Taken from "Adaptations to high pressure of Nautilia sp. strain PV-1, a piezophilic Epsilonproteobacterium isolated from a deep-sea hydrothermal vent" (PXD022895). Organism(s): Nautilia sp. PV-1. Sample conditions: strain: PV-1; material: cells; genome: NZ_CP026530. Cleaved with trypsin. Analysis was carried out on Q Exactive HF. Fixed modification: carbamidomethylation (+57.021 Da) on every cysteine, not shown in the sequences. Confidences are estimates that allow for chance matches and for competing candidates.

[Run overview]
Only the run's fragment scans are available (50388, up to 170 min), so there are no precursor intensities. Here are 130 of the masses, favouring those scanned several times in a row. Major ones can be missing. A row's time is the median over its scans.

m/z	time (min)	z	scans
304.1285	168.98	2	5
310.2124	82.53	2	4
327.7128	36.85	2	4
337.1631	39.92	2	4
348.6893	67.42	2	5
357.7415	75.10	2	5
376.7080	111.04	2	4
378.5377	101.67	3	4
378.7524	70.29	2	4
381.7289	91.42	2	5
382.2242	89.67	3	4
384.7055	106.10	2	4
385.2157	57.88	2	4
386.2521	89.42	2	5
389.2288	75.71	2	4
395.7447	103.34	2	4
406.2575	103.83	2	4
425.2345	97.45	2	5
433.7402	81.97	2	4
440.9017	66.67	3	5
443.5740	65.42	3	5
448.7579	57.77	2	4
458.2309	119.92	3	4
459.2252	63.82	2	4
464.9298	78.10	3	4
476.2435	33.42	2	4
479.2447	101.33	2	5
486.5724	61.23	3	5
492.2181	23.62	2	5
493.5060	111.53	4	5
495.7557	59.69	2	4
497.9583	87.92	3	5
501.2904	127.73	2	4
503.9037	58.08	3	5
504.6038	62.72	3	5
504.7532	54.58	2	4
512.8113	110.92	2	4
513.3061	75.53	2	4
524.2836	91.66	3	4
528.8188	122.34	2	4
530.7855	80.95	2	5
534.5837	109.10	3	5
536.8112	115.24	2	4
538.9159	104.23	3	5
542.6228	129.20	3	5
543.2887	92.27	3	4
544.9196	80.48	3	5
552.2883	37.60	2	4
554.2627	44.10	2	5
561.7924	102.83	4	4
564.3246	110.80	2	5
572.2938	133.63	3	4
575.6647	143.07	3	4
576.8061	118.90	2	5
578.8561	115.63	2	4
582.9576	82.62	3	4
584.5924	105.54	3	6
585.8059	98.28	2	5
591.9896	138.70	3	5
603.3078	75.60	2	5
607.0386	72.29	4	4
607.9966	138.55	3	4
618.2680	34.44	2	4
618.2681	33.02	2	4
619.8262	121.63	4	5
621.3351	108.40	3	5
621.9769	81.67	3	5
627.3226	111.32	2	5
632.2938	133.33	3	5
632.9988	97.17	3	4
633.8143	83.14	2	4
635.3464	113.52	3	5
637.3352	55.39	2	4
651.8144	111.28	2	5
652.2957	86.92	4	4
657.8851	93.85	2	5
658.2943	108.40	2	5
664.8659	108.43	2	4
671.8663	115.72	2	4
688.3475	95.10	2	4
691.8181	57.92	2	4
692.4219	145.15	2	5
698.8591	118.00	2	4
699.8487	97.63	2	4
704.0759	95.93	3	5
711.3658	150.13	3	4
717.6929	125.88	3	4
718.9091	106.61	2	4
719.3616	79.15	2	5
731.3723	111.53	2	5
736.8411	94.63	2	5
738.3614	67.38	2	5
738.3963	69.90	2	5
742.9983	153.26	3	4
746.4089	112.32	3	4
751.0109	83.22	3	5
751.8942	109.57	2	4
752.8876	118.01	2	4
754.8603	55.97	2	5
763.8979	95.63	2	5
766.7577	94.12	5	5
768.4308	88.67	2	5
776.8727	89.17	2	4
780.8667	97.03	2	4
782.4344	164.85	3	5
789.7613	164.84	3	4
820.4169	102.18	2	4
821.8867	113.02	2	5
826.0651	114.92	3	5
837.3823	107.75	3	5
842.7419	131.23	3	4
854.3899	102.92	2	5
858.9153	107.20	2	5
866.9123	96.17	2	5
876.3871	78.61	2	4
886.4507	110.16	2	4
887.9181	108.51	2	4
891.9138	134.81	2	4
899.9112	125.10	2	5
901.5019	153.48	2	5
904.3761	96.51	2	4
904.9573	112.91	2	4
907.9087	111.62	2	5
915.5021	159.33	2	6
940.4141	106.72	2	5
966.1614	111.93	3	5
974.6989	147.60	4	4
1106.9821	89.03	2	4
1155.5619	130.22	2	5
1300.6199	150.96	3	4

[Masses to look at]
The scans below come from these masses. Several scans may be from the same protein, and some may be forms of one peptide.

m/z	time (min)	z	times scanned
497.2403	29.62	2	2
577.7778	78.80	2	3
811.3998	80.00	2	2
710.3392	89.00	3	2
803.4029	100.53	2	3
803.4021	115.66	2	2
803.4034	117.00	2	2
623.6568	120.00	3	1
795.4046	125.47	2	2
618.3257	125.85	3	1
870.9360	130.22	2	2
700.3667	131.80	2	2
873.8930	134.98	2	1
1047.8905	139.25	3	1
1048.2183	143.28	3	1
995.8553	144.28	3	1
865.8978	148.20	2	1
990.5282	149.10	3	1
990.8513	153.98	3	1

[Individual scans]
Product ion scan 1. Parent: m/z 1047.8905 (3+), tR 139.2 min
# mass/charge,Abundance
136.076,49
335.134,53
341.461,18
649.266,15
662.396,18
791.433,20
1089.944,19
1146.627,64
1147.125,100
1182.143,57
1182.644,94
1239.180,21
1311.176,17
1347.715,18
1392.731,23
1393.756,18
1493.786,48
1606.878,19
Matched peaks: 136.076 (imm(Y)); 335.134 (b3); 649.266 (b6-NH3); 662.396 (y5); 791.433 (y6); 1146.627 (y21++); 1147.125 (y21++ iso1); 1182.143 (y22++); 1182.644 (y22++ iso1); 1347.715 (y25++); 1392.731 (y12); 1493.786 (y13); 1606.878 (y14)
Leading candidate: NGYLM[Oxidation]AIAPTSSISILTGTTQTIEPVYKR [90%]
From: Ribonucleoside-diphosphate reductase (NAMH_0403, B9L868, Nautilia profundicola)

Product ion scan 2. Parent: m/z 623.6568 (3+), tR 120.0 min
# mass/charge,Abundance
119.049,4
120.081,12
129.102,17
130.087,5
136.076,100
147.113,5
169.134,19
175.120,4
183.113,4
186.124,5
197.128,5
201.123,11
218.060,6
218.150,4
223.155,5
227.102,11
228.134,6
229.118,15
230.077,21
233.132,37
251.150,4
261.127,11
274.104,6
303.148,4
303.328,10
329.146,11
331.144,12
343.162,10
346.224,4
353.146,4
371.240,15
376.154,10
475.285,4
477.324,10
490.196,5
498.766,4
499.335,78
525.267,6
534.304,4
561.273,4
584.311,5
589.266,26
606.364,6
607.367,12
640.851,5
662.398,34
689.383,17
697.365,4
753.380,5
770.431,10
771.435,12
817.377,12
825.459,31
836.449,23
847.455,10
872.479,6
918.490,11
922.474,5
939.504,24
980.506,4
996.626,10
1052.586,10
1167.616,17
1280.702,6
Matched peaks: 129.102 (y1-H2O); 130.087 (y1-NH3); 136.076 (imm(Y)); 147.113 (y1); 197.128 (b2-CH4SO); 201.123 (int. LD-CO); 228.134 (int. LN); 229.118 (int. LD); 230.077 (int. DN); 233.132 (a2); 261.127 (b2); 329.146 (int. DNV); 343.162 (int. LDN); 376.154 (b3); 490.196 (b4); 499.335 (y4); 525.267 (b5-CH4SO); 561.273 (a5); 584.311 (y9++); 589.266 (b5); 640.851 (y10++); 662.398 (y5); 753.380 (b7-CH4SO); 817.377 (b7); 825.459 (y6); 922.474 (y7-NH3); 939.504 (y7); 980.506 (b9-CH4SO); 1052.586 (y8); 1167.616 (y9); 1280.702 (y10)
Leading candidate: M[Oxidation]LDNVIDLNYYPVRK [99%]
From: Ribonucleoside-diphosphate reductase (NAMH_0403, B9L868, Nautilia profundicola)

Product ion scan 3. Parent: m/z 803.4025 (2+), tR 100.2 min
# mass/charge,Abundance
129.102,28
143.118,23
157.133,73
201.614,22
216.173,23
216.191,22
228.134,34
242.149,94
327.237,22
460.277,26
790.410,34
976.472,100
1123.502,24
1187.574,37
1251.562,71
Matched peaks: 129.102 (y1-H2O); 157.133 (a2); 228.134 (int. GLG); 242.149 (b3); 460.277 (y4); 790.410 (y7); 976.472 (y9); 1123.502 (y10); 1187.574 (y12-CH4SO); 1251.562 (y12)
Leading candidate: AIGLGAM[Oxidation]GEAQMLAEK [90%]
From: Ribonucleoside-diphosphate reductase (NAMH_0403, B9L868, Nautilia profundicola)

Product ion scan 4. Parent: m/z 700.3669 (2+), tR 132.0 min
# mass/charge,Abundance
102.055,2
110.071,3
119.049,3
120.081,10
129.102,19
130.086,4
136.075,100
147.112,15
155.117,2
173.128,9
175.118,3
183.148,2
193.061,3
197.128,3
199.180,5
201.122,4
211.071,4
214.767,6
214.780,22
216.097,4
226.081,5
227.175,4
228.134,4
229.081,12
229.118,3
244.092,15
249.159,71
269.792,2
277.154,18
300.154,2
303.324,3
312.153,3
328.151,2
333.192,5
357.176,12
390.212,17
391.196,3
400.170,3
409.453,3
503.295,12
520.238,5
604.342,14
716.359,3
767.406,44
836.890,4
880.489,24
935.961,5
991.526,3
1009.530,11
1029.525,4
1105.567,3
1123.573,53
Matched peaks: 102.055 (imm(E)); 129.102 (y1-H2O); 130.086 (y1-NH3); 136.075 (imm(Y)); 147.112 (y1); 216.097 (int. NE-CO); 226.081 (int. NE-H2O); 228.134 (int. LN); 244.092 (int. NE); 249.159 (a2); 277.154 (b2); 333.192 (y2); 357.176 (int. LNE); 390.212 (y3); 391.196 (b3); 503.295 (y4); 520.238 (b4); 604.342 (y5); 767.406 (y6); 880.489 (y7); 991.526 (y8-H2O); 1009.530 (y8); 1105.567 (y9-H2O); 1123.573 (y9)
Leading candidate: YLNEIYTLGWK [99%]
From: Ribonucleoside-diphosphate reductase (NAMH_0403, B9L868, Nautilia profundicola)

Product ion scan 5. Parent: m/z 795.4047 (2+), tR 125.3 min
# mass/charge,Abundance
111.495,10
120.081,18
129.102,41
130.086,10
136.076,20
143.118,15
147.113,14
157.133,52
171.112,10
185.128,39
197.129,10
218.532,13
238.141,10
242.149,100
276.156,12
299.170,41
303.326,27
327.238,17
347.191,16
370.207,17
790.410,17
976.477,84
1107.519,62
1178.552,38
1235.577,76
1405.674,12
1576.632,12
Relative to scan 3, the neutral mass is about 16.00 Da lighter. Shared peaks include that scan's b3, y7 and y9. Moved by the same mass: that scan's y10 to 1107.519, y12 to 1235.577.
Matched peaks: 129.102 (y1-H2O); 130.086 (y1-NH3); 143.118 (int. IG-CO); 147.113 (y1); 157.133 (a2); 171.112 (int. IG); 185.128 (b2); 242.149 (b3); 276.156 (y2); 299.170 (int. GLGA); 347.191 (y3); 790.410 (y7); 976.477 (y9); 1107.519 (y10); 1178.552 (y11); 1235.577 (y12); 1405.674 (y14)
Leading candidate: AIGLGAMGEAQMLAEK [99%]
From: Ribonucleoside-diphosphate reductase (NAMH_0403, B9L868, Nautilia profundicola)

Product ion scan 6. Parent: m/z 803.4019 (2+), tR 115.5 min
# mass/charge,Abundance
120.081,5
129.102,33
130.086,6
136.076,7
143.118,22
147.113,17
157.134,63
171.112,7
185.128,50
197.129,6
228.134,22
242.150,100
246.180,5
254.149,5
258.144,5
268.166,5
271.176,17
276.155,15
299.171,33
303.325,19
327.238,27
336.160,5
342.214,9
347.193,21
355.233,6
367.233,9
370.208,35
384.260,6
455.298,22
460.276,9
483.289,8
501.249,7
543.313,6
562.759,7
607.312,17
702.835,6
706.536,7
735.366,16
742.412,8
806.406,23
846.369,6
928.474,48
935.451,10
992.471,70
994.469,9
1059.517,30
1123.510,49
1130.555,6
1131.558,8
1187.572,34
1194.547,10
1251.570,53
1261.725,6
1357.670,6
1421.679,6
The same precursor as scan 3, but 15 min later. A modification may sit on another residue here, which would move the fragments between the two sites. Recurring here: that scan's b3, y4, y10 and y12.
Matched peaks: 129.102 (y1-H2O); 130.086 (y1-NH3); 143.118 (int. IG-CO); 147.113 (y1); 157.134 (a2); 171.112 (int. IG); 185.128 (b2); 228.134 (int. GLG); 242.150 (b3); 258.144 (y2-H2O); 276.155 (y2); 299.171 (int. GLGA); 327.238 (a4); 347.193 (y3); 355.233 (b4); 455.298 (a6); 460.276 (y4); 483.289 (b6); 543.313 (y5-CH4SO); 607.312 (y5); 702.835 (y14-NH3++); 735.366 (y6); 742.412 (y7-CH4SO); 806.406 (y7); 928.474 (y9-CH4SO); 935.451 (y8); 992.471 (y9); 1059.517 (y10-CH4SO); 1123.510 (y10); 1130.555 (y11-CH4SO); 1131.558 (y11-CH4SO iso1); 1187.572 (y12-CH4SO); 1194.547 (y11); 1251.570 (y12); 1357.670 (y14-CH4SO); 1421.679 (y14)
Leading candidate: AIGLGAMGEAQM[Oxidation]LAEK [99%]
From: Ribonucleoside-diphosphate reductase (NAMH_0403, B9L868, Nautilia profundicola)

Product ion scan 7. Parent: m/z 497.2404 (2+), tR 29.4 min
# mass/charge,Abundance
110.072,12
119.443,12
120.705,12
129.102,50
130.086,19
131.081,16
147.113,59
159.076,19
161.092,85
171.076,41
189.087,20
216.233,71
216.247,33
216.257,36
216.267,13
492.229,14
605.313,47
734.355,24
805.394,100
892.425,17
Matched peaks: 129.102 (y1-H2O); 130.086 (y1-NH3); 131.081 (int. SA-CO); 147.113 (y1); 159.076 (int. SA); 161.092 (a2); 171.076 (b2-H2O); 189.087 (b2); 492.229 (y4); 605.313 (y5); 734.355 (y6); 805.394 (y7); 892.425 (y8)
Leading candidate: TSAELSEEK [99%]
From: Ribonucleoside-diphosphate reductase (NAMH_0403, B9L868, Nautilia profundicola)

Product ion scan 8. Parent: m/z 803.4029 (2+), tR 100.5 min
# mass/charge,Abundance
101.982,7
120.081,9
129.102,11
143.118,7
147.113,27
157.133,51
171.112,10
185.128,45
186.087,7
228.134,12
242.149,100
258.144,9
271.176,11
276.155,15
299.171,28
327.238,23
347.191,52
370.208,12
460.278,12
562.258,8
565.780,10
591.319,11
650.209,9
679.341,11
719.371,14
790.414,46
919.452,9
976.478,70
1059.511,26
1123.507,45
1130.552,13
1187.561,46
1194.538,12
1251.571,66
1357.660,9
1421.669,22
Same precursor as scan 3 and at about the same time. Shared peaks include scan 3's b3, y4, y7, y9, y10 and y12.
Matched peaks: 129.102 (y1-H2O); 143.118 (int. IG-CO); 147.113 (y1); 157.133 (a2); 171.112 (int. IG); 185.128 (b2); 228.134 (int. GLG); 242.149 (b3); 258.144 (y2-H2O); 276.155 (y2); 299.171 (int. GLGA); 347.191 (y3); 460.278 (y4); 562.258 (y10++); 591.319 (y5); 719.371 (y6); 790.414 (y7); 919.452 (y8); 976.478 (y9); 1059.511 (y10-CH4SO); 1123.507 (y10); 1130.552 (y11-CH4SO); 1187.561 (y12-CH4SO); 1194.538 (y11); 1251.571 (y12); 1421.669 (y14)
Leading candidate: AIGLGAM[Oxidation]GEAQMLAEK [99%]
From: Ribonucleoside-diphosphate reductase (NAMH_0403, B9L868, Nautilia profundicola)

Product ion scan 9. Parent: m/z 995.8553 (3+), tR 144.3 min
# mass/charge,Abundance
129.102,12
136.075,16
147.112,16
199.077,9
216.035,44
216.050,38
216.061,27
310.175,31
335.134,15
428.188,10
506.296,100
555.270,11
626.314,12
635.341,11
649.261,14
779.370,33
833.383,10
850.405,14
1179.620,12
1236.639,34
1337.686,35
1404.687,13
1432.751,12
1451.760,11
Relative to scan 1, this peptide measures about 156.11 Da lighter. Recurring here: scan 1's b3. Moved by the same mass: scan 1's y5 to 506.296 (y4 here), y6 to 635.341 (y5 here), y12 to 1236.639 (y11 here), y13 to 1337.686 (y12 here).
Matched peaks: 129.102 (y1-H2O); 136.075 (imm(Y)); 147.112 (y1); 310.175 (y2); 335.134 (b3); 506.296 (y4); 635.341 (y5); 649.261 (b6-NH3); 779.370 (b7); 833.383 (b8-NH3); 850.405 (b8); 1179.620 (y10); 1236.639 (y11); 1337.686 (y12); 1404.687 (b14-H2O); 1432.751 (y13-H2O)
Leading candidate: NGYLM[Oxidation]AIAPTSSISILTGTTQTIEPVYK [90%]
From: Ribonucleoside-diphosphate reductase (NAMH_0403, B9L868, Nautilia profundicola)

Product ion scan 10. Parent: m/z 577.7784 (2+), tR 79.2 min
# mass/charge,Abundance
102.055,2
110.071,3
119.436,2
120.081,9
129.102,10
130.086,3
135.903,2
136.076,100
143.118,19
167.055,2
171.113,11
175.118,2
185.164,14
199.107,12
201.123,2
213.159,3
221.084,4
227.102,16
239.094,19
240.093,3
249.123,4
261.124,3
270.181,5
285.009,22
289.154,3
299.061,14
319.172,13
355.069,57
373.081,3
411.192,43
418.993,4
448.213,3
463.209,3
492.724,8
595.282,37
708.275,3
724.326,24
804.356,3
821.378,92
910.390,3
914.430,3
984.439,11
Matched peaks: 102.055 (imm(E)); 120.081 (imm(F)); 136.076 (imm(Y)); 143.118 (a2); 171.113 (b2); 175.118 (y1); 199.107 (int. PE-CO); 227.102 (int. PE); 261.124 (int. YP); 319.172 (y3); 411.192 (y7++); 448.213 (y4); 492.724 (y8++); 595.282 (y5); 724.326 (y6); 804.356 (y7-NH3); 821.378 (y7); 984.439 (y8)
Leading candidate: GIYPEFEGSR [99%]
From: Ribonucleoside-diphosphate reductase (NAMH_0403, B9L868, Nautilia profundicola)

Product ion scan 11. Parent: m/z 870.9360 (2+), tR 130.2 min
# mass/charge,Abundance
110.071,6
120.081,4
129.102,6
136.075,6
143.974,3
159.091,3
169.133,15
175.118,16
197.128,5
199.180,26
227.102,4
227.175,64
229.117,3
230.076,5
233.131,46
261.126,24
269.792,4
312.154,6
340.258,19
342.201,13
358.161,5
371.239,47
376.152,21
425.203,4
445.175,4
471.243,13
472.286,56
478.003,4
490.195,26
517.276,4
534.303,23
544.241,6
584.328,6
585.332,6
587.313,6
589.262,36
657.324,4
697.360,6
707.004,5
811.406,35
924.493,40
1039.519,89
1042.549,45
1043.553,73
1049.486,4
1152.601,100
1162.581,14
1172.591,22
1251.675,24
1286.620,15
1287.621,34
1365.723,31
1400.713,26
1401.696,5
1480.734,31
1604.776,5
Against scan 2, the neutral mass is about 128.09 Da lighter. Recurring here: that scan's b2, b3, b4 and b5. Shifted by that mass: that scan's y4 to 371.239 (y3 here), y5 to 534.303 (y4 here), y6 to 697.360 (y5 here), y7 to 811.406 (y6 here), y8 to 924.493 (y7 here).
Matched peaks: 136.075 (imm(Y)); 175.118 (y1); 197.128 (b2-CH4SO); 229.117 (int. LD); 230.076 (int. DN); 233.131 (a2); 261.126 (b2); 312.154 (b3-CH4SO); 342.201 (int. IDL); 371.239 (y3); 376.152 (b3); 490.195 (b4); 517.276 (y4-NH3); 534.303 (y4); 589.262 (b5); 697.360 (y5); 811.406 (y6); 924.493 (y7); 1039.519 (y8); 1152.601 (y9); 1251.675 (y10); 1365.723 (y11); 1480.734 (y12)
Leading candidate: M[Oxidation]LDNVIDLNYYPVR [99%]
From: Ribonucleoside-diphosphate reductase (NAMH_0403, B9L868, Nautilia profundicola)

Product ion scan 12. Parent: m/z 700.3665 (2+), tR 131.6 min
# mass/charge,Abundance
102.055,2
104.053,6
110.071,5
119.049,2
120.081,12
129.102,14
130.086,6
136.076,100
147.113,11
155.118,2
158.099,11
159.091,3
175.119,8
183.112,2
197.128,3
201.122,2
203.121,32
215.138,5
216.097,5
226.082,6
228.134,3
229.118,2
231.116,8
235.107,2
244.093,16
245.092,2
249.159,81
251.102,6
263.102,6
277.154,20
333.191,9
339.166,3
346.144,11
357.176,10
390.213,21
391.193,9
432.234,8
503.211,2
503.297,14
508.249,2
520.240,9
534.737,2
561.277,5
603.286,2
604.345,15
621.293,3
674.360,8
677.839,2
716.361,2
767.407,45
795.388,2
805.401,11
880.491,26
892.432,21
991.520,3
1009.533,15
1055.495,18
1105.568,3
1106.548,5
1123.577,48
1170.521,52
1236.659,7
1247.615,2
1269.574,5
The same precursor as scan 4 and at about the same time. Shared peaks include that scan's y2, y3, y4, y5, y6, y7, y8 and y9.
Matched peaks: 102.055 (imm(E)); 129.102 (y1-H2O); 130.086 (y1-NH3); 136.076 (imm(Y)); 147.113 (y1); 159.091 (imm(W)); 197.128 (int. TL-H2O); 215.138 (int. TL); 216.097 (int. NE-CO); 226.082 (int. NE-H2O); 228.134 (int. LN); 244.093 (int. NE); 249.159 (a2); 277.154 (b2); 333.191 (y2); 339.166 (int. LNE-H2O); 357.176 (int. LNE); 390.213 (y3); 391.193 (b3); 432.234 (y7-NH3++); 503.211 (b4-NH3); 503.297 (y4); 520.240 (b4); 604.345 (y5); 767.407 (y6); 880.491 (y7); 991.520 (y8-H2O); 1009.533 (y8); 1105.568 (y9-H2O); 1106.548 (y9-NH3); 1123.577 (y9); 1236.659 (y10)
Leading candidate: YLNEIYTLGWK [99%]
From: Ribonucleoside-diphosphate reductase (NAMH_0403, B9L868, Nautilia profundicola)
Likely interfering peptide: MVDYSMLEWAR [z=2] - 175.119 (y1); 231.116 (b2); 346.144 (b3); 561.277 (y4); 674.360 (y5); 805.401 (y6); 892.432 (y7); 1055.495 (y8); 1170.521 (y9)

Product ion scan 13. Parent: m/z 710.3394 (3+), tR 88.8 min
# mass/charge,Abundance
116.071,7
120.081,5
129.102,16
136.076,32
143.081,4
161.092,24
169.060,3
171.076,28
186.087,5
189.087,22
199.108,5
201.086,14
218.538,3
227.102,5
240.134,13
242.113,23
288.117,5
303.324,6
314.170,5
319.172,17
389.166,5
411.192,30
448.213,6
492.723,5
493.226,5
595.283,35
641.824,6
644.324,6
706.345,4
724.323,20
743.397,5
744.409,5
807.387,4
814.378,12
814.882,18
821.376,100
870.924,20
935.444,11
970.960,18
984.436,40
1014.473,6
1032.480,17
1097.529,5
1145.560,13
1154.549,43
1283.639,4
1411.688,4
Relative to scan 10, this peptide measures about 974.45 Da heavier. The peaks in common include scan 10's y3, y4, y5, y6, y7, y7++, y8 and y8++. Moved by the same mass: that scan's b2 to 1145.560 (b11 here).
Matched peaks: 120.081 (imm(F)); 136.076 (imm(Y)); 161.092 (a2); 171.076 (b2-H2O); 189.087 (b2); 199.108 (int. PE-CO); 201.086 (int. AE); 227.102 (int. PE); 242.113 (b3-H2O); 288.117 (int. SAE); 314.170 (int. AEL); 319.172 (y3); 389.166 (b4); 411.192 (y7++); 448.213 (y4); 492.723 (y8++); 493.226 (y8++ iso1); 595.283 (y5); 641.824 (y11++); 706.345 (y12++); 724.323 (y6); 814.378 (y14++); 814.882 (y14++ iso1); 821.376 (y7); 870.924 (y15++); 935.444 (y16++); 970.960 (y17++); 984.436 (y8); 1014.473 (y18++); 1032.480 (b10); 1097.529 (y9); 1145.560 (b11); 1154.549 (y10); 1411.688 (y12)
Leading candidate: TSAELSEEKGIYPEFEGSR [99%]
From: Ribonucleoside-diphosphate reductase (NAMH_0403, B9L868, Nautilia profundicola)

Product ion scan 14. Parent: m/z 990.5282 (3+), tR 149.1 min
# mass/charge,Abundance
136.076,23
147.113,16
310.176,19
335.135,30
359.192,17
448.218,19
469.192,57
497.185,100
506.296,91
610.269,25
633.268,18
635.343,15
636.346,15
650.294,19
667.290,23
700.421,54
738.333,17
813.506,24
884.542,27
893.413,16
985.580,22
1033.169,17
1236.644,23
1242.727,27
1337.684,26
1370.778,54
Against scan 9, the neutral mass is about 15.98 Da lighter. The peaks in common include that scan's b3, y1, y2, y4, y5, y11 and y12.
Matched peaks: 136.076 (imm(Y)); 147.113 (y1); 310.176 (y2); 335.135 (b3); 448.218 (b4); 506.296 (y4); 633.268 (b6-NH3); 635.343 (y5); 650.294 (b6); 1236.644 (y11); 1337.684 (y12)
Leading candidate: NGYLMAIAPTSSISILTGTTQTIEPVYK [90%]
From: Ribonucleoside-diphosphate reductase (NAMH_0403, B9L868, Nautilia profundicola)

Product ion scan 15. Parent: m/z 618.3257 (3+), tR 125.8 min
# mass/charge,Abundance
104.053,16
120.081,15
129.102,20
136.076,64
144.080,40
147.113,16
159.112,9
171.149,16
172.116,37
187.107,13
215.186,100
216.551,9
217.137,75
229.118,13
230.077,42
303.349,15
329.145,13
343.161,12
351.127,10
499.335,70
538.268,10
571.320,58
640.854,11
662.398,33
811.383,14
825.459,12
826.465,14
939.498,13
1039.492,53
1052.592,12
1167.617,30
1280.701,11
Compared with scan 2, the neutral mass is about 15.99 Da lighter. Shared peaks include that scan's y4, y5, y6, y7, y8, y9, y10 and y10++.
Matched peaks: 104.053 (imm(M)); 129.102 (y1-H2O); 136.076 (imm(Y)); 147.113 (y1); 217.137 (a2); 229.118 (int. LD); 230.077 (int. DN); 329.145 (int. DNV); 343.161 (int. LDN); 499.335 (y4); 640.854 (y10++); 662.398 (y5); 825.459 (y6); 939.498 (y7); 1052.592 (y8); 1167.617 (y9); 1280.701 (y10)
Leading candidate: MLDNVIDLNYYPVRK [99%]
From: Ribonucleoside-diphosphate reductase (NAMH_0403, B9L868, Nautilia profundicola)

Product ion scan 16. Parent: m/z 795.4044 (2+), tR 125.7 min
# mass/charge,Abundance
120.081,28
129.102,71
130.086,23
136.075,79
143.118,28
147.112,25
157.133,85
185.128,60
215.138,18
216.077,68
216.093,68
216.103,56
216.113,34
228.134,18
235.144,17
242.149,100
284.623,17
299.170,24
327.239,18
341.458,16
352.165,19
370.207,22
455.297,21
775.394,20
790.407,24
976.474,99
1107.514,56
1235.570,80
The same precursor as scan 5 and at about the same time. Shared peaks include scan 5's b2, b3, y1, y7, y9, y10 and y12.
Matched peaks: 129.102 (y1-H2O); 130.086 (y1-NH3); 147.112 (y1); 157.133 (a2); 185.128 (b2); 228.134 (int. GLG); 242.149 (b3); 299.170 (int. GLGA); 790.407 (y7); 976.474 (y9); 1107.514 (y10); 1235.570 (y12)
Leading candidate: AIGLGAMGEAQMLAEK [90%]
From: Ribonucleoside-diphosphate reductase (NAMH_0403, B9L868, Nautilia profundicola)

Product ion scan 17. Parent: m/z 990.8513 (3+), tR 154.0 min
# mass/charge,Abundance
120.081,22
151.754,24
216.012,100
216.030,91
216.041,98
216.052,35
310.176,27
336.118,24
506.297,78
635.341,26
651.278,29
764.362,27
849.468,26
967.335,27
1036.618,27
Relative to scan 14, this peptide measures about 0.97 Da heavier. Shared peaks include that scan's y2, y4 and y5. Moved by the same mass: scan 14's b6 to 651.278.
Matched peaks: 310.176 (y2); 336.118 (b3); 506.297 (y4); 635.341 (y5); 651.278 (b6); 764.362 (b7); 849.468 (y7)
Leading candidate: N[Deamidated]GYLMAIAPTSSISILTGTTQTIEPVYK [85%]; or something unlisted [15%]
From: Ribonucleoside-diphosphate reductase (NAMH_0403, B9L868, Nautilia profundicola)

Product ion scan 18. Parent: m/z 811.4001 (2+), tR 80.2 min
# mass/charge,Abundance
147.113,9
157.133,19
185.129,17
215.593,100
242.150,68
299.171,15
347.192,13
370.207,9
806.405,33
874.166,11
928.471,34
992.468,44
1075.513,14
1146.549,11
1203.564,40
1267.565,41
Against scan 8, this peptide measures about 15.99 Da heavier. The peaks in common include that scan's b2, b3, y1 and y3. Moved by the same mass: scan 8's y7 to 806.405, y9 to 992.468, y12 to 1267.565.
Matched peaks: 147.113 (y1); 157.133 (a2); 185.129 (b2); 242.150 (b3); 299.171 (int. GLGA); 347.192 (y3); 806.405 (y7); 928.471 (y9-CH4SO); 992.468 (y9); 1075.513 (y10-CH4SO); 1146.549 (y11-CH4SO); 1203.564 (y12-CH4SO); 1267.565 (y12)
Leading candidate: AIGLGAM[Oxidation]GEAQM[Oxidation]LAEK [90%]
From: Ribonucleoside-diphosphate reductase (NAMH_0403, B9L868, Nautilia profundicola)

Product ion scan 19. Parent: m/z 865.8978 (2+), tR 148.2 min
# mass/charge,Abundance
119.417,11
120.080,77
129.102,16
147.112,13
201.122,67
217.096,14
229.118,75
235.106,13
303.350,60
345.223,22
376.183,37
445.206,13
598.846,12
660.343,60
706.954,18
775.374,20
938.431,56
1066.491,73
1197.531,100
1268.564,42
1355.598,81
Matched peaks: 120.080 (imm(F)); 201.122 (a2); 217.096 (int. FS-H2O); 229.118 (b2); 235.106 (int. FS); 345.223 (y3); 376.183 (b3); 445.206 (b4-H2O); 660.343 (y5); 775.374 (y6); 938.431 (y7); 1066.491 (y8); 1197.531 (y9); 1268.564 (y10); 1355.598 (y11)
Leading candidate: DLFSAMQYDWEGLR [99%]
From: Ribonucleoside-diphosphate reductase (NAMH_0403, B9L868, Nautilia profundicola)

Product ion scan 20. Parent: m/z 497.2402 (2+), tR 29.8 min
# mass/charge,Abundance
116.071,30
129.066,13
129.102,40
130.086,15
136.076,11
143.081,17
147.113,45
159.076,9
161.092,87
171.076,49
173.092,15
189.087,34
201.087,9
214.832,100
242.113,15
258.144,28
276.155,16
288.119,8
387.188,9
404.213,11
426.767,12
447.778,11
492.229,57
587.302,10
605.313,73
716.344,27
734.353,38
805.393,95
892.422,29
Same precursor as scan 7 and at about the same time. Shared peaks include scan 7's b2, y1, y4, y5, y6, y7 and y8.
Matched peaks: 129.102 (y1-H2O); 130.086 (y1-NH3); 147.113 (y1); 159.076 (int. SA); 161.092 (a2); 171.076 (b2-H2O); 173.092 (int. AE-CO); 189.087 (b2); 201.087 (int. AE); 242.113 (b3-H2O); 258.144 (y2-H2O); 276.155 (y2); 288.119 (int. SAE); 387.188 (y3-H2O); 492.229 (y4); 587.302 (y5-H2O); 605.313 (y5); 716.344 (y6-H2O); 734.353 (y6); 805.393 (y7); 892.422 (y8)
Leading candidate: TSAELSEEK [99%]
From: Ribonucleoside-diphosphate reductase (NAMH_0403, B9L868, Nautilia profundicola)

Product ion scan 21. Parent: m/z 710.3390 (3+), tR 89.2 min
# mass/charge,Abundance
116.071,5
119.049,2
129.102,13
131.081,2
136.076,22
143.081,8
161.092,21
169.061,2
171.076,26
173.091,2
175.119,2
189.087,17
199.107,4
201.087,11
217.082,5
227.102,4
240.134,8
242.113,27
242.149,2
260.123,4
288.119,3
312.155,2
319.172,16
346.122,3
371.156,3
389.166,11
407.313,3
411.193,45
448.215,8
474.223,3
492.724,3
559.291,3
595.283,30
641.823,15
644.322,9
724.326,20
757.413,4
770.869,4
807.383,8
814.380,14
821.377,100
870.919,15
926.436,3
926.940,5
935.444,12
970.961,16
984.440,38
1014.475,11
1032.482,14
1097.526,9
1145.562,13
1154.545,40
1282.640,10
Same precursor as scan 13 and at about the same time. Recurring here: that scan's y9, y10, y11++, y14++, y15++, y16++, y17++ and y18++.
Matched peaks: 136.076 (imm(Y)); 161.092 (a2); 171.076 (b2-H2O); 173.091 (int. AE-CO); 175.119 (y1); 189.087 (b2); 199.107 (int. PE-CO); 201.087 (int. AE); 217.082 (int. SE); 227.102 (int. PE); 242.113 (b3-H2O); 260.123 (b3); 288.119 (int. SAE); 319.172 (y3); 346.122 (int. SEE); 371.156 (b4-H2O); 389.166 (b4); 411.193 (y7++); 448.215 (y4); 492.724 (y8++); 595.283 (y5); 641.823 (y11++); 724.326 (y6); 770.869 (y13++); 814.380 (y14++); 821.377 (y7); 870.919 (y15++); 926.436 (y16-H2O++); 926.940 (y16-NH3++); 935.444 (y16++); 970.961 (y17++); 984.440 (y8); 1014.475 (y18++); 1032.482 (b10); 1097.526 (y9); 1145.562 (b11); 1154.545 (y10); 1282.640 (y11)
Leading candidate: TSAELSEEKGIYPEFEGSR [99%]
From: Ribonucleoside-diphosphate reductase (NAMH_0403, B9L868, Nautilia profundicola)

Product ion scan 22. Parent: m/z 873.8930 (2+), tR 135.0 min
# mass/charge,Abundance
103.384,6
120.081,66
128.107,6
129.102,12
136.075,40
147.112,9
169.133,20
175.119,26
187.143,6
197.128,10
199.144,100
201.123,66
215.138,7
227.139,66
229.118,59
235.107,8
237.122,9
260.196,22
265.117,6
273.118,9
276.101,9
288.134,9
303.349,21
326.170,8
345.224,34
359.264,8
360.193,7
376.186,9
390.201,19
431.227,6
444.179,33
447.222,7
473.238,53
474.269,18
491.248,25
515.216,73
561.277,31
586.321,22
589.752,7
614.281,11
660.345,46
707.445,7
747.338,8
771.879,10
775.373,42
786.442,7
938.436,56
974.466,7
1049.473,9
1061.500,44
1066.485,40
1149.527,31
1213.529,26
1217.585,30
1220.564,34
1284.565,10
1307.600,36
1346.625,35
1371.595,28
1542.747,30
Compared with scan 19, the neutral mass is about 15.99 Da heavier. The peaks in common include scan 19's b2, b3, y3, y5, y6, y7 and y8. Shifted by that mass: scan 19's y9 to 1213.529, y10 to 1284.565, y11 to 1371.595.
Matched peaks: 120.081 (imm(F)); 136.075 (imm(Y)); 175.119 (y1); 201.123 (a2); 229.118 (b2); 345.224 (y3); 376.186 (b3); 474.269 (y4); 660.345 (y5); 775.373 (y6); 938.436 (y7); 1049.473 (y8-NH3); 1066.485 (y8); 1149.527 (y9-CH4SO); 1213.529 (y9); 1220.564 (y10-CH4SO); 1284.565 (y10); 1307.600 (y11-CH4SO); 1371.595 (y11)
Leading candidate: DLFSAM[Oxidation]QYDWEGLR [99%]
From: Ribonucleoside-diphosphate reductase (NAMH_0403, B9L868, Nautilia profundicola)

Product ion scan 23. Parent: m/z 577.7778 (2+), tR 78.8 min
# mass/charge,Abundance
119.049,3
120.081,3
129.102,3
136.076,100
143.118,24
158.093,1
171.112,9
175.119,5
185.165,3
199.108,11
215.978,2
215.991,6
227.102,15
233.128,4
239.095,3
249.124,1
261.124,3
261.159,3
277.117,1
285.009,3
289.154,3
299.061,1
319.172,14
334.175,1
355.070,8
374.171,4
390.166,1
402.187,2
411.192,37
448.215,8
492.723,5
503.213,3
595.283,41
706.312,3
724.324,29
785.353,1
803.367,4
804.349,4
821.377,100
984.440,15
The same precursor as scan 10 and at about the same time. Recurring here: that scan's y3, y4, y5, y6, y7, y7++, y8 and y8++.
Matched peaks: 120.081 (imm(F)); 136.076 (imm(Y)); 143.118 (a2); 158.093 (y1-NH3); 171.112 (b2); 175.119 (y1); 199.108 (int. PE-CO); 227.102 (int. PE); 233.128 (int. YP-CO); 249.124 (int. EF-CO); 261.124 (int. YP); 277.117 (int. EF); 319.172 (y3); 334.175 (b3); 374.171 (int. PEF); 390.166 (int. YPE); 402.187 (y7-H2O++); 411.192 (y7++); 448.215 (y4); 492.723 (y8++); 503.213 (int. PEFE); 595.283 (y5); 706.312 (y6-H2O); 724.324 (y6); 803.367 (y7-H2O); 804.349 (y7-NH3); 821.377 (y7); 984.440 (y8)
Leading candidate: GIYPEFEGSR [99%]
From: Ribonucleoside-diphosphate reductase (NAMH_0403, B9L868, Nautilia profundicola)

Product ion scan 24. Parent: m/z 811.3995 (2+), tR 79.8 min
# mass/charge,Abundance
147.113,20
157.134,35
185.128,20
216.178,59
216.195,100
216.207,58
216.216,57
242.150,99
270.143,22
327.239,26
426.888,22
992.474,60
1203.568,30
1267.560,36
Same precursor as scan 18 and at about the same time. The peaks in common include scan 18's b2, b3, y1, y9 and y12.
Matched peaks: 147.113 (y1); 157.134 (a2); 185.128 (b2); 242.150 (b3); 992.474 (y9); 1203.568 (y12-CH4SO); 1267.560 (y12)
Leading candidate: AIGLGAM[Oxidation]GEAQM[Oxidation]LAEK [90%]
From: Ribonucleoside-diphosphate reductase (NAMH_0403, B9L868, Nautilia profundicola)

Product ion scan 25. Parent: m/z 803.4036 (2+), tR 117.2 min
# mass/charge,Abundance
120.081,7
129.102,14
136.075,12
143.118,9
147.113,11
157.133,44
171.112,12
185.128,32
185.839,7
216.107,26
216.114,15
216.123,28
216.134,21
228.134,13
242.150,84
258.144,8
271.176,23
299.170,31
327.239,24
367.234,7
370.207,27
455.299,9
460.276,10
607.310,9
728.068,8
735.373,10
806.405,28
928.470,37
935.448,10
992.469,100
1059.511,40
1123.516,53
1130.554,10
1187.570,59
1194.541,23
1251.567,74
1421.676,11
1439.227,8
The same precursor as scan 8, but 17 min later. A modification may sit on another residue here, which would move the fragments between the two sites. Recurring here: that scan's b2, b3, y1, y4, y10, y11, y12 and y14.
Matched peaks: 129.102 (y1-H2O); 143.118 (int. IG-CO); 147.113 (y1); 157.133 (a2); 171.112 (int. IG); 185.128 (b2); 228.134 (int. GLG); 242.150 (b3); 258.144 (y2-H2O); 299.170 (int. GLGA); 460.276 (y4); 607.310 (y5); 735.373 (y6); 806.405 (y7); 928.470 (y9-CH4SO); 935.448 (y8); 992.469 (y9); 1059.511 (y10-CH4SO); 1123.516 (y10); 1130.554 (y11-CH4SO); 1187.570 (y12-CH4SO); 1194.541 (y11); 1251.567 (y12); 1421.676 (y14)
Leading candidate: AIGLGAMGEAQM[Oxidation]LAEK [99%]
From: Ribonucleoside-diphosphate reductase (NAMH_0403, B9L868, Nautilia profundicola)

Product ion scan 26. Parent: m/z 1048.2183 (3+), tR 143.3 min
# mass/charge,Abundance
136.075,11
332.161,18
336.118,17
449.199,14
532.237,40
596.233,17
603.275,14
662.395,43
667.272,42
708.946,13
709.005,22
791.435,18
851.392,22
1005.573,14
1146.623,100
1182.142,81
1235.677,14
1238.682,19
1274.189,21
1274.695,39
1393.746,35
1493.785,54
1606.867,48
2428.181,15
Compared with scan 1, the neutral mass is about 0.98 Da heavier. Shared peaks include scan 1's y5, y6, y13, y14, y21++ and y22++. Shifted by that mass: scan 1's b3 to 336.118.
Matched peaks: 136.075 (imm(Y)); 332.161 (int. LM[Oxidation]A); 336.118 (b3); 449.199 (b4); 532.237 (b5-CH4SO); 596.233 (b5); 603.275 (b6-CH4SO); 662.395 (y5); 667.272 (b6); 791.435 (y6); 851.392 (b8); 1005.573 (y8); 1146.623 (y21++); 1182.142 (y22++); 1238.682 (y23++); 1274.189 (y24++); 1274.695 (y24++ iso1); 1493.785 (y13); 1606.867 (y14)
Leading candidate: N[Deamidated]GYLM[Oxidation]AIAPTSSISILTGTTQTIEPVYKR [85%]; or something unlisted [15%]
From: Ribonucleoside-diphosphate reductase (NAMH_0403, B9L868, Nautilia profundicola)

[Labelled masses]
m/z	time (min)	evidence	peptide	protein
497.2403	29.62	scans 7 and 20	TSAELSEEK	Ribonucleoside-diphosphate reductase (B9L868)
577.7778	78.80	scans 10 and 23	GIYPEFEGSR	Ribonucleoside-diphosphate reductase (B9L868)
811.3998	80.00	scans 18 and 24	AIGLGAM[Oxidation]GEAQM[Oxidation]LAEK	Ribonucleoside-diphosphate reductase (B9L868)
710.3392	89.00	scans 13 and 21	TSAELSEEKGIYPEFEGSR	Ribonucleoside-diphosphate reductase (B9L868)
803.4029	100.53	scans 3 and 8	AIGLGAM[Oxidation]GEAQMLAEK	Ribonucleoside-diphosphate reductase (B9L868)
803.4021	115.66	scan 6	AIGLGAMGEAQM[Oxidation]LAEK	Ribonucleoside-diphosphate reductase (B9L868)
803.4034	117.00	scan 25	AIGLGAMGEAQM[Oxidation]LAEK	Ribonucleoside-diphosphate reductase (B9L868)
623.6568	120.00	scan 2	M[Oxidation]LDNVIDLNYYPVRK	Ribonucleoside-diphosphate reductase (B9L868)
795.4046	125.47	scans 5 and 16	AIGLGAMGEAQMLAEK	Ribonucleoside-diphosphate reductase (B9L868)
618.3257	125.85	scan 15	MLDNVIDLNYYPVRK	Ribonucleoside-diphosphate reductase (B9L868)
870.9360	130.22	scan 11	M[Oxidation]LDNVIDLNYYPVR	Ribonucleoside-diphosphate reductase (B9L868)
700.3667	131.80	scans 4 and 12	YLNEIYTLGWK	Ribonucleoside-diphosphate reductase (B9L868)
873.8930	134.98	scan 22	DLFSAM[Oxidation]QYDWEGLR	Ribonucleoside-diphosphate reductase (B9L868)
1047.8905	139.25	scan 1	NGYLM[Oxidation]AIAPTSSISILTGTTQTIEPVYKR	Ribonucleoside-diphosphate reductase (B9L868)
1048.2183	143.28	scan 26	N[Deamidated]GYLM[Oxidation]AIAPTSSISILTGTTQTIEPVYKR	Ribonucleoside-diphosphate reductase (B9L868)
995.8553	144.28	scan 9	NGYLM[Oxidation]AIAPTSSISILTGTTQTIEPVYK	Ribonucleoside-diphosphate reductase (B9L868)
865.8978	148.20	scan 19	DLFSAMQYDWEGLR	Ribonucleoside-diphosphate reductase (B9L868)
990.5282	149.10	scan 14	NGYLMAIAPTSSISILTGTTQTIEPVYK	Ribonucleoside-diphosphate reductase (B9L868)
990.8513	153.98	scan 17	N[Deamidated]GYLMAIAPTSSISILTGTTQTIEPVYK	Ribonucleoside-diphosphate reductase (B9L868)

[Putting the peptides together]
- Scans 1, 2, 3, 4, 5, 6, 7, 8, 9, 10, 11, 12, 13, 14, 15, 16, 17, 18, 19, 20, 21, 22, 23, 24, 25 and 26: 10 peptides of Ribonucleoside-diphosphate reductase (NAMH_0403, B9L868, Nautilia profundicola). These scans cover residues 548-562, 572-587, 614-632, 654-667, 676-704 and 771-781 of its 812 residues.